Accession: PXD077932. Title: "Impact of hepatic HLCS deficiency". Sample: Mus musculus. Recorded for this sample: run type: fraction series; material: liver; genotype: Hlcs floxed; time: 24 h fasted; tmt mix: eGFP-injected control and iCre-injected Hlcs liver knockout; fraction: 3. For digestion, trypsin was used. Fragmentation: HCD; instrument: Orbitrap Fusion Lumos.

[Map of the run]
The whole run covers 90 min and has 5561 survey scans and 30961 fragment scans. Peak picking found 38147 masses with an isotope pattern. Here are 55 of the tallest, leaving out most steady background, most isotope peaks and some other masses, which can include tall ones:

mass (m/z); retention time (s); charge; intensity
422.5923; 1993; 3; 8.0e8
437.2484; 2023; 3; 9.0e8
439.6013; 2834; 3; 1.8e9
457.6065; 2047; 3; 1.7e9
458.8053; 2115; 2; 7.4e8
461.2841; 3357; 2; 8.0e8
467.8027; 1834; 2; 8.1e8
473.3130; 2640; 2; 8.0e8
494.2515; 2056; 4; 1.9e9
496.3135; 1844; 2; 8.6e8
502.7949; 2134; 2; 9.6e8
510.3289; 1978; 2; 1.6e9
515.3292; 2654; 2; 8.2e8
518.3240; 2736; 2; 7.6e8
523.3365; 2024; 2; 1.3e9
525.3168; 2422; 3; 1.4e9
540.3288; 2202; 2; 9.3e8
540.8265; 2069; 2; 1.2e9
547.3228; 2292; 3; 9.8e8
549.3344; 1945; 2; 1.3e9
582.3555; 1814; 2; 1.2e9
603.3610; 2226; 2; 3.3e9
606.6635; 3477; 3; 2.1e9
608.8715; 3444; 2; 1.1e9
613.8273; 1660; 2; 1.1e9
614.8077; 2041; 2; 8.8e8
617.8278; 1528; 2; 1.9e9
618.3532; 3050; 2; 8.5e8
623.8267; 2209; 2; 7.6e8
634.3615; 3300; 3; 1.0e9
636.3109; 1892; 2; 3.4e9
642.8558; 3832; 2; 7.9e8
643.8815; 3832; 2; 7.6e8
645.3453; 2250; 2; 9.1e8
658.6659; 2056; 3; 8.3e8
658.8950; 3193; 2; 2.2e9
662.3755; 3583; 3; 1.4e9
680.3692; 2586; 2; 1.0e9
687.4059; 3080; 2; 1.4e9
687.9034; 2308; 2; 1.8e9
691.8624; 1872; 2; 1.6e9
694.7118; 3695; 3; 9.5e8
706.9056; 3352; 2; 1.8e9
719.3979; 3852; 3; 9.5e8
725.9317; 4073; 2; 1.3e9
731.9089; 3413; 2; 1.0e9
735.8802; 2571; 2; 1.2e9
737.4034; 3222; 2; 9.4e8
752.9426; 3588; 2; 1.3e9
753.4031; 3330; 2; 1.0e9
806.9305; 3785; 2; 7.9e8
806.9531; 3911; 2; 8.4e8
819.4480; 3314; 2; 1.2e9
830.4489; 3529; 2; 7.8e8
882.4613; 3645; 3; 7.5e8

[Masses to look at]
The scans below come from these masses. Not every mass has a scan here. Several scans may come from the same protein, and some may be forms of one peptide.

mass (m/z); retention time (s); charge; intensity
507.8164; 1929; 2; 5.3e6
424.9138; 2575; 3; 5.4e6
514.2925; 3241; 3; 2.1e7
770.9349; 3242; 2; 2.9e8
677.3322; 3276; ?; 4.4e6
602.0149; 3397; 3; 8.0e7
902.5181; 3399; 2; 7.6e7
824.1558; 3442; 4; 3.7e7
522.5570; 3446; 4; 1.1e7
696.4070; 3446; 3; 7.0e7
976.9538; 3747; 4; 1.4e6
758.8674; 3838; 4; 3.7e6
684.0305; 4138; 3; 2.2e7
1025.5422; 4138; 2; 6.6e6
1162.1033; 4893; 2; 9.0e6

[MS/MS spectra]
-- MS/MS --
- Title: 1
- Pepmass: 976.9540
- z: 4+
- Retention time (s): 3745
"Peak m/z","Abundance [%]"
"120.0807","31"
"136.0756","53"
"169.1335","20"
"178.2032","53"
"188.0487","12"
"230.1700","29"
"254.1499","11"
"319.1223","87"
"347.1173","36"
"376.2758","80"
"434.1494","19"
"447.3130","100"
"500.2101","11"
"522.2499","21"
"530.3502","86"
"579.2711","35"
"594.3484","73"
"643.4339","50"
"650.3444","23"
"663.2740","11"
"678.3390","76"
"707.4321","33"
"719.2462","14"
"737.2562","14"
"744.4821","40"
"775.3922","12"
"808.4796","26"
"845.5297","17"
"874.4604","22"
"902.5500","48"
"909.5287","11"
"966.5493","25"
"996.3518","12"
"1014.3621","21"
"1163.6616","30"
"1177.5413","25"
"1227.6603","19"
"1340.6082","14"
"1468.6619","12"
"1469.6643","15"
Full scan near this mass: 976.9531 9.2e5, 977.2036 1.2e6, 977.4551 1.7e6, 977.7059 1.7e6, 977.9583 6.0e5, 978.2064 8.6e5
What each peak is: 376.28 y1, 447.31 y2, 594.35 y3, 707.43 y4, 808.48 y5, 909.53 y6, 966.55 y7, 1227.66 y10, 347.12 b2, 434.15 b3, 737.26 b6, 1014.36 b8, 530.35 y3-CH4SO, 643.43 y4-CH4SO, 744.48 y5-CH4SO, 845.53 y6-CH4SO, 902.55 y7-CH4SO, 1163.66 y10-CH4SO, 719.25 b6-H2O, 996.35 b8-H2O, 319.12 a2, 254.15 internal-VPG, 500.21 internal-PSSNN, 522.25 internal-PGVMH, 579.27 internal-PGVMHG, 663.27 internal-PSSNNY, 120.08 F immonium, 136.08 Y immonium, 230.17 intact tag
Assignment: C(+57.02)WSSDTYNPVPGVMHGVPSSNNYQGGFGTTLM(+15.99)AK(+229.16) 90%
Protein: 3-hydroxyisobutyrate dehydrogenase, mitochondrial (Hibadh, Q99L13)

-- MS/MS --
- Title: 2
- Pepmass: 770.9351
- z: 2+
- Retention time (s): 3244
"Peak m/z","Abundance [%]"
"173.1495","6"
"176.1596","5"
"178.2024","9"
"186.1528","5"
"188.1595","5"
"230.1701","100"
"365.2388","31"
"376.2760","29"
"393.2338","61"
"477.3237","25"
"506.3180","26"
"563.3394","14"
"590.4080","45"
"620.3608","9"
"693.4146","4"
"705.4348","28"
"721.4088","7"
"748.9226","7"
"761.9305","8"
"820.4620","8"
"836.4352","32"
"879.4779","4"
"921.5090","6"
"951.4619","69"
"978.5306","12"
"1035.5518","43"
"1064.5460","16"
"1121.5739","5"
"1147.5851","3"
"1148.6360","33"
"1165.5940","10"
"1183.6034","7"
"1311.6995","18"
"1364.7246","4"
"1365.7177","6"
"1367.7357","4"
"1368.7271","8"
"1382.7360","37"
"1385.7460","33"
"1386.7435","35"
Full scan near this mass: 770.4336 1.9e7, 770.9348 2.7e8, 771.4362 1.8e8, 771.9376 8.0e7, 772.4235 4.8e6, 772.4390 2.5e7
What each peak is: 376.28 y1, 477.32 y2, 590.41 y3, 705.43 y4, 820.46 y5, 921.51 y6, 978.53 y7, 1035.55 y8, 1148.64 y9, 393.23 b1, 506.32 b2, 563.34 b3, 620.36 b4, 721.41 b5, 836.44 b6, 951.46 b7, 1064.55 b8, 1165.59 b9, 1147.59 b9-H2O, 365.24 a1, 693.41 a5, 761.93 precursor-H2O++, 230.17 intact tag
Assignment: (+229.16)-YLGGTDDLTK(+229.16) 99%
Protein: Carboxylesterase 1D (Ces1d, Q8VCT4)

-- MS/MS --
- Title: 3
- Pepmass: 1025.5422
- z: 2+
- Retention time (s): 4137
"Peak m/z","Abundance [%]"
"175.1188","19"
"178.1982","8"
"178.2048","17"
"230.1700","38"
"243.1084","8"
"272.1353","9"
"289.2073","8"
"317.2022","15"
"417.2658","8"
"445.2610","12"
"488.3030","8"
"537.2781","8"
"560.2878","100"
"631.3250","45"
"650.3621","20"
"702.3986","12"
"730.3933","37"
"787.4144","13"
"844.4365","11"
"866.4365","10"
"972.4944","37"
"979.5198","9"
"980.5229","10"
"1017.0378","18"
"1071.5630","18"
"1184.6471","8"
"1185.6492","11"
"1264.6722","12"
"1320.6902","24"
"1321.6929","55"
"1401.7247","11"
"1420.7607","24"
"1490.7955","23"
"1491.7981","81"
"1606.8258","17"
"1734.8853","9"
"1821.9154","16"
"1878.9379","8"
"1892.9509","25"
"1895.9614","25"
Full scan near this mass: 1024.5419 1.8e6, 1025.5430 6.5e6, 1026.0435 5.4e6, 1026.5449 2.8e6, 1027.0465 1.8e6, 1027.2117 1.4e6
What each peak is: 175.12 y1, 537.28 y4, 650.36 y5, 866.44 y7, 979.52 y8, 1320.69 y12, 1490.80 y14, 317.20 b1, 445.26 b2, 560.29 b3, 631.33 b4, 730.39 b5, 787.41 b6, 844.44 b7, 972.49 b8, 1071.56 b9, 1184.65 b10, 272.14 y2-NH3, 289.21 a1, 417.27 a2, 702.40 a5, 1017.04 precursor-NH3++, 243.11 internal-GGQ, 230.17 intact tag, 980.52 y8 M+1, 1185.65 b10 M+1
Assignment: (+229.16)-SQDAVGGQVLSELFTNR 99%
Protein: Carboxylesterase 1D (Ces1d, Q8VCT4)

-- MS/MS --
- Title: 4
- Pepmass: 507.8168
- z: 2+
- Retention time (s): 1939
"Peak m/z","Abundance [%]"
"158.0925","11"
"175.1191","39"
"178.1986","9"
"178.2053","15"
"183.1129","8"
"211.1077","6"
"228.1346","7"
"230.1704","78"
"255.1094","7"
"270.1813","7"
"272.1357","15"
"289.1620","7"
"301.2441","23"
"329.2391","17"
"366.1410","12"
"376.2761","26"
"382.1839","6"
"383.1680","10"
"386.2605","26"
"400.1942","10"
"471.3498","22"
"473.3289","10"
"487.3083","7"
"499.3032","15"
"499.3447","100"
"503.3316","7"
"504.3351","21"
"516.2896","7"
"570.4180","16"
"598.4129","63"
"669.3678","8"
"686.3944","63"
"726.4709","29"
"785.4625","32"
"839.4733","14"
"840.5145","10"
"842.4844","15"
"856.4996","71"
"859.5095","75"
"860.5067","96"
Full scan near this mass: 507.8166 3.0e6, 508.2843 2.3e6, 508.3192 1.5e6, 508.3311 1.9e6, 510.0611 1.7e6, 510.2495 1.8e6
What each peak is: 175.12 y1, 289.16 y2, 516.29 y4, 686.39 y6, 329.24 b1, 386.26 b2, 499.34 b3, 598.41 b4, 726.47 b5, 840.51 b6, 158.09 y1-NH3, 272.14 y2-NH3, 400.19 y3-NH3, 669.37 y6-NH3, 301.24 a1, 471.35 a3, 570.42 a4, 499.30 precursor-NH3++, 228.13 internal-VQ, 270.18 internal-GLV, 230.17 intact tag
Assignment: (+229.16)-VGLVQNR 99%
Protein: Beta-ureidopropionase (Upb1, Q8VC97)

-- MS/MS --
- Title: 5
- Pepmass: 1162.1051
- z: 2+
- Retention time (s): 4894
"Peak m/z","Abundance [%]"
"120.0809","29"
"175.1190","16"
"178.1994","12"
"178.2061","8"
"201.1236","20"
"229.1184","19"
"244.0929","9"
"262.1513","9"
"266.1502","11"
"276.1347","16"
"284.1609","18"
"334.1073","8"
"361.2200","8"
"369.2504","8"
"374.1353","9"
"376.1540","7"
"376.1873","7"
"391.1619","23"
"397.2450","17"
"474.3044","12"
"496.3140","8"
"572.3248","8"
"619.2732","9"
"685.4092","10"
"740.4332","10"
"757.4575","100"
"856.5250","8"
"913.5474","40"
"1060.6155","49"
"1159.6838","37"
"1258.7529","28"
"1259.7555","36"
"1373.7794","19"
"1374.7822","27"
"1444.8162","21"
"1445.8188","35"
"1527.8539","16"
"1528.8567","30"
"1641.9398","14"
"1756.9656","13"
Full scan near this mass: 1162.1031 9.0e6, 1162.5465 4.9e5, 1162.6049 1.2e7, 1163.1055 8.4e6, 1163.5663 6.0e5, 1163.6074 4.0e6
What each peak is: 175.12 y1, 262.15 y2, 361.22 y3, 474.30 y4, 757.46 y7, 856.53 y8, 913.55 y9, 1060.62 y10, 1159.68 y11, 1258.75 y12, 1373.78 y13, 1444.82 y14, 229.12 b2, 376.19 b3, 619.27 b5, 740.43 y7-NH3, 1527.85 y15-CH4SO, 201.12 a2, 244.09 internal-QD, 266.15 internal-VPS-H2O, 276.13 internal-FQ, 284.16 internal-VPS, 334.11 internal-M(+15.99)AD, 376.15 internal-DLM(+15.99), 391.16 internal-FQD, 397.25 internal-PSVI, 496.31 internal-PSVIV, 120.08 F immonium, 1259.76 y12 M+1, 1374.78 y13 M+1, 1445.82 y14 M+1
Assignment: DLFQDLM(+15.99)ADVVFGVPSVIVSR 99%
Protein: Carboxylesterase 1D (Ces1d, Q8VCT4)

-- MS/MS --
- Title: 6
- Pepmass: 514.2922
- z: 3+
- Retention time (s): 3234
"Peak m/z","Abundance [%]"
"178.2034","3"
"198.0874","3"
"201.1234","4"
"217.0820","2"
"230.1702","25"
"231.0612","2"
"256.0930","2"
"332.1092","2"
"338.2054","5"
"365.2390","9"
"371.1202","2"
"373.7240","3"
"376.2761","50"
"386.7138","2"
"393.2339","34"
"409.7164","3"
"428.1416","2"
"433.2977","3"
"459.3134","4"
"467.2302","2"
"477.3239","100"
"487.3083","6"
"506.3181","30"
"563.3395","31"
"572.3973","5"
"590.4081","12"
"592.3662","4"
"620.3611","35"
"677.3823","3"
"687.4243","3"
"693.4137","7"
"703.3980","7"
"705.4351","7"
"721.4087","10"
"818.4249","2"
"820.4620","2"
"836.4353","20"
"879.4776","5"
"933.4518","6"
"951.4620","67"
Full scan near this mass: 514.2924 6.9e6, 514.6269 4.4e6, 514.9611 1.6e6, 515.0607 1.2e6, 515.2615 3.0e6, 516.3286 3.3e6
Same neutral mass as scan 2, in a different charge state and at about the same time. Recurring here: that scan's b5, b6, b7, y1, y2, y3, y4 and y5.
What each peak is: 376.28 y1, 477.32 y2, 590.41 y3, 705.44 y4, 820.46 y5, 393.23 b1, 506.32 b2, 563.34 b3, 620.36 b4, 721.41 b5, 836.44 b6, 951.46 b7, 459.31 y2-H2O, 572.40 y3-H2O, 687.42 y4-H2O, 703.40 b5-H2O, 818.42 b6-H2O, 933.45 b7-H2O, 365.24 a1, 592.37 a4, 693.41 a5, 217.08 internal-TD, 231.06 internal-DD, 332.11 internal-TDD, 230.17 intact tag
Assignment: (+229.16)-YLGGTDDLTK(+229.16) 99%
Protein: Carboxylesterase 1D (Ces1d, Q8VCT4)

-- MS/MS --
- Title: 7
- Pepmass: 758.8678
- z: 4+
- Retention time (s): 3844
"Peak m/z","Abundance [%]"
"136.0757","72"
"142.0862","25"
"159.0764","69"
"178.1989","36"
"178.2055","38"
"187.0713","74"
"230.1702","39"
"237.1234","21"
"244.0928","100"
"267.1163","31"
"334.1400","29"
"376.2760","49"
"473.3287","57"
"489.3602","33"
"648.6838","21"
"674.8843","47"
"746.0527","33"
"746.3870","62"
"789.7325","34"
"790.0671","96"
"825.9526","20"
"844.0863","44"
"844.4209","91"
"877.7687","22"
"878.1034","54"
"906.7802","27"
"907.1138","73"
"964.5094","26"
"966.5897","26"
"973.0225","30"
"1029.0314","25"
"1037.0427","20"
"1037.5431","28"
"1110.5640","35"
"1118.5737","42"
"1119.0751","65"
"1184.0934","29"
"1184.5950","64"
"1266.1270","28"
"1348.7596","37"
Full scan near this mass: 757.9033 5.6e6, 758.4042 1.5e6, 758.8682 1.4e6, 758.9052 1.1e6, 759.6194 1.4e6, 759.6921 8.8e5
What each peak is: 376.28 y1, 473.33 y2, 1348.76 y10, 674.88 y10++, 648.68 y14+++, 1037.04 y15++, 1118.57 y16++, 746.05 y16+++, 1184.09 y17++, 789.73 y17+++, 844.09 y18+++, 877.77 y19+++, 906.78 y20+++, 187.07 b2, 244.09 b3, 825.95 y12-NH3++, 159.08 a2, 136.08 Y immonium, 230.17 intact tag, 746.39 y16+++ M+1, 844.42 y18+++ M+1, 878.10 y19+++ M+1, 907.11 y20+++ M+1, 1037.54 y15++ M+1, 1119.08 y16++ M+1, 1184.60 y17++ M+1
Assignment: DAGASTYMYEFEYRPSFVSAMRPK(+229.16) 99%
Protein: Carboxylesterase 1D (Ces1d, Q8VCT4)

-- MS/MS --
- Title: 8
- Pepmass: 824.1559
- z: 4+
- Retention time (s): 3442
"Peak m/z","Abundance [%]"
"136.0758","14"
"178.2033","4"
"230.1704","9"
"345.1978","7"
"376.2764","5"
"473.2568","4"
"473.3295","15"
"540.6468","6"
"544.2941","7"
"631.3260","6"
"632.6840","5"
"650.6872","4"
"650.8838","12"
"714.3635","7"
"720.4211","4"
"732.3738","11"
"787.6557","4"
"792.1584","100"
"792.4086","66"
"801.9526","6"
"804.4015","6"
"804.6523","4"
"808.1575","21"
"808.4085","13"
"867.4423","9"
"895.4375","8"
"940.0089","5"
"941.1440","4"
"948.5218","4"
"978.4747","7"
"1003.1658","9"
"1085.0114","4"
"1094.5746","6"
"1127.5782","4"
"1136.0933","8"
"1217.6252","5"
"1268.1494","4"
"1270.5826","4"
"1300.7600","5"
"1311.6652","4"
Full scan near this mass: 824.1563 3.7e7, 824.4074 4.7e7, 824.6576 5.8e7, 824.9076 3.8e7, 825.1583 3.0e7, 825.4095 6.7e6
What each peak is: 376.28 y1, 473.33 y2, 345.20 b1, 473.26 b3, 544.29 b4, 631.33 b5, 732.37 b6, 895.44 b7, 1300.76 y10-CH4SO, 714.36 b6-H2O, 978.47 b8-CH4SO, 1270.58 b10-CH4SO, 867.44 a7, 808.16 precursor-CH4SO++++, 136.08 Y immonium, 230.17 intact tag, 808.41 precursor-CH4SO++++ M+1
Assignment: (+229.16)-DAGASTYM(+15.99)YEFEYRPSFVSAM(+15.99)RPK(+229.16) 90%
Protein: Carboxylesterase 1D (Ces1d, Q8VCT4)

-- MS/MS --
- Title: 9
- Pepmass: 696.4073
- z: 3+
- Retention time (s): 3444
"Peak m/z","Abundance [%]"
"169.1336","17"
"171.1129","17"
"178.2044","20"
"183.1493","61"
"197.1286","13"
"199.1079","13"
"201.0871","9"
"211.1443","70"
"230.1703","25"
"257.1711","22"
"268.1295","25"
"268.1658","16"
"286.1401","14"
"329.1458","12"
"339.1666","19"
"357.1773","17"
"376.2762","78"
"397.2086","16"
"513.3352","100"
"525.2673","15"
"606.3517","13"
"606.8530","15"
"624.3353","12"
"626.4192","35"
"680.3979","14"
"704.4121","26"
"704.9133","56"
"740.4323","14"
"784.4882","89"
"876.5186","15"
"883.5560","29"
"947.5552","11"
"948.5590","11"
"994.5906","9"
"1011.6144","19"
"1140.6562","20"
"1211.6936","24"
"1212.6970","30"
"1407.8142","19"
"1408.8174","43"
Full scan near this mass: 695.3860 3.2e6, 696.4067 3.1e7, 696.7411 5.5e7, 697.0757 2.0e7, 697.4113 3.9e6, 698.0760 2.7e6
What each peak is: 376.28 y1, 513.34 y2, 257.17 y2++, 626.42 y3, 784.49 y5, 883.56 y6, 1011.61 y7, 1140.66 y8, 1211.69 y9, 606.35 y9++, 1407.81 y11, 704.41 y11++, 211.14 b2, 680.40 b7, 876.52 b9, 947.56 b10, 994.59 y7-NH3, 183.15 a2, 169.13 internal-PV-CO, 171.11 internal-VA, 197.13 internal-PV, 199.11 internal-PT, 201.09 internal-AE, 268.13 internal-PTS-H2O, 268.17 internal-APV, 286.14 internal-PTS, 329.15 internal-AEQ, 339.17 internal-EQV-H2O, 357.18 internal-EQV, 397.21 internal-PVAE, 525.27 internal-PVAEQ, 624.34 internal-PVAEQV, 230.17 intact tag, 606.85 y9++ M+1, 948.56 b10 M+1, 1212.70 y9 M+1
Assignment: IPLPTSAPVAEQVSALHK(+229.16) 99%
Protein: Beta-ureidopropionase (Upb1, Q8VC97)

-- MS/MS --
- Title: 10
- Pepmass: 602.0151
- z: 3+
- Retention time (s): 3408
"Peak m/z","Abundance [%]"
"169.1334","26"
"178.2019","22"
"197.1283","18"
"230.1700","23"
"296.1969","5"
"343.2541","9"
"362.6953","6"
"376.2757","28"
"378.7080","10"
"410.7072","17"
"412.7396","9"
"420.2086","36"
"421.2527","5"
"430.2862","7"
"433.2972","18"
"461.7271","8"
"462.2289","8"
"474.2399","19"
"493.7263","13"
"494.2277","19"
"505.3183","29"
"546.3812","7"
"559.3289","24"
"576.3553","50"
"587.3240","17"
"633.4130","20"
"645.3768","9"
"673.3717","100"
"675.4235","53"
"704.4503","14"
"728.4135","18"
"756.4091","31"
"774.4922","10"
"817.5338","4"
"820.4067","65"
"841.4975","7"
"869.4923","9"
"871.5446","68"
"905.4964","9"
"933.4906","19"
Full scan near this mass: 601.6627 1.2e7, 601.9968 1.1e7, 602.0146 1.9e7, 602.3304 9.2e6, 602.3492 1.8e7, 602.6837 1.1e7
What each peak is: 376.28 y1, 505.32 y2, 576.36 y3, 675.42 y4, 774.49 y5, 871.54 y6, 343.25 b1, 430.29 b2, 559.33 b3, 673.37 b4, 820.41 b5, 933.49 b6, 756.41 b5-CH4SO, 869.49 b6-CH4SO, 645.38 a4, 905.50 a6, 169.13 internal-PV-CO, 197.13 internal-PV, 296.20 internal-PVV, 230.17 intact tag
Assignment: (+229.16)-ISENM(+15.99)IPVVAEK(+229.16) 99%
Protein: Carboxylesterase 1D (Ces1d, Q8VCT4)
Probably co-isolated: (+229.16)-EDLHDM(+15.99)LASLGK(+229.16) [z=3] - 433.30 y2, 474.24 b2, 546.38 y3, 587.32 b3, 633.41 y4, 704.45 y5, 817.53 y6

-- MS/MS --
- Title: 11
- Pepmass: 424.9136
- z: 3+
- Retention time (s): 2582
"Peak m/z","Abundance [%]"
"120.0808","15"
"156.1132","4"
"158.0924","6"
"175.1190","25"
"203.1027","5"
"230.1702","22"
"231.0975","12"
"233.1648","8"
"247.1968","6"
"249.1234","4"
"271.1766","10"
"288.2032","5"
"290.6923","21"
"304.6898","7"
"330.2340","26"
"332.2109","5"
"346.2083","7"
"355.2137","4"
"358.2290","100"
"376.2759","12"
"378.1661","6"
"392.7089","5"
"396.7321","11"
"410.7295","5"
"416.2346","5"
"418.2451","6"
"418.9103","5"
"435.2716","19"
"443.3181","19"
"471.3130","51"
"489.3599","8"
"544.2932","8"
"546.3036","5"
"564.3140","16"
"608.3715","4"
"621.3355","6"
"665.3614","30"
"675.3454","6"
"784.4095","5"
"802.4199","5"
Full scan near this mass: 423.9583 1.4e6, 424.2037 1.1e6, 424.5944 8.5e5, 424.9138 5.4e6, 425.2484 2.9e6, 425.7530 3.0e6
What each peak is: 175.12 y1, 288.20 y2, 435.27 y3, 564.31 y4, 665.36 y5, 802.42 y6, 358.23 b1, 471.31 b2, 608.37 b3, 304.69 b3++, 355.21 b4++, 158.09 y1-NH3, 271.18 y2-NH3, 418.25 y3-NH3, 546.30 y4-H2O, 784.41 y6-H2O, 392.71 y6-H2O++, 346.21 b4-H2O++, 410.73 b5-H2O++, 330.23 a1, 443.32 a2, 418.91 precursor-H2O+++, 203.10 internal-TE-CO, 231.10 internal-TE, 378.17 internal-TEF, 120.08 F immonium, 230.17 intact tag
Assignment: (+229.16)-QLHTEFLR 99%
Protein: S-methylmethionine--homocysteine S-methyltransferase BHMT2 (Bhmt2, Q91WS4)

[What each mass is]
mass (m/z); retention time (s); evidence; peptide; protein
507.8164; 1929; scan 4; (+229.16)-VGLVQNR; Upb1
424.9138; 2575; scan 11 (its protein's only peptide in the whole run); (+229.16)-QLHTEFLR; Bhmt2 (rests on one peptide)
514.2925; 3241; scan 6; (+229.16)-YLGGTDDLTK(+229.16); Ces1d
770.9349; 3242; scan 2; (+229.16)-YLGGTDDLTK(+229.16); Ces1d
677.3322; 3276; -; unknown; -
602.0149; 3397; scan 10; (+229.16)-ISENM(+15.99)IPVVAEK(+229.16); Ces1d
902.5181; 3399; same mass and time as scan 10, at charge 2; (+229.16)-ISENM(+15.99)IPVVAEK(+229.16); Ces1d
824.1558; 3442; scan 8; (+229.16)-DAGASTYM(+15.99)YEFEYRPSFVSAM(+15.99)RPK(+229.16); Ces1d
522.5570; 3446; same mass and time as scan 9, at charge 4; IPLPTSAPVAEQVSALHK(+229.16); Upb1
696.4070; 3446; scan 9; IPLPTSAPVAEQVSALHK(+229.16); Upb1
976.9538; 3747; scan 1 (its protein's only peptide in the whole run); C(+57.02)WSSDTYNPVPGVMHGVPSSNNYQGGFGTTLM(+15.99)AK(+229.16); Hibadh (rests on one peptide)
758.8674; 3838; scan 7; DAGASTYMYEFEYRPSFVSAMRPK(+229.16); Ces1d
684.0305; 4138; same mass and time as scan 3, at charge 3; (+229.16)-SQDAVGGQVLSELFTNR; Ces1d
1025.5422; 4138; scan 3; (+229.16)-SQDAVGGQVLSELFTNR; Ces1d
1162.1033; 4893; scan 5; DLFQDLM(+15.99)ADVVFGVPSVIVSR; Ces1d

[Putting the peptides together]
- Scans 2, 3, 5, 6, 7, 8 and 10: 5 peptides of Carboxylesterase 1D (Ces1d, Q8VCT4). These scans cover residues 88-104, 389-410, 413-433 and 437-460 of its 565 residues.
- Scans 4 and 9: 2 peptides of Beta-ureidopropionase (Upb1, Q8VC97). These scans cover residues 74-98 of its 393 residues.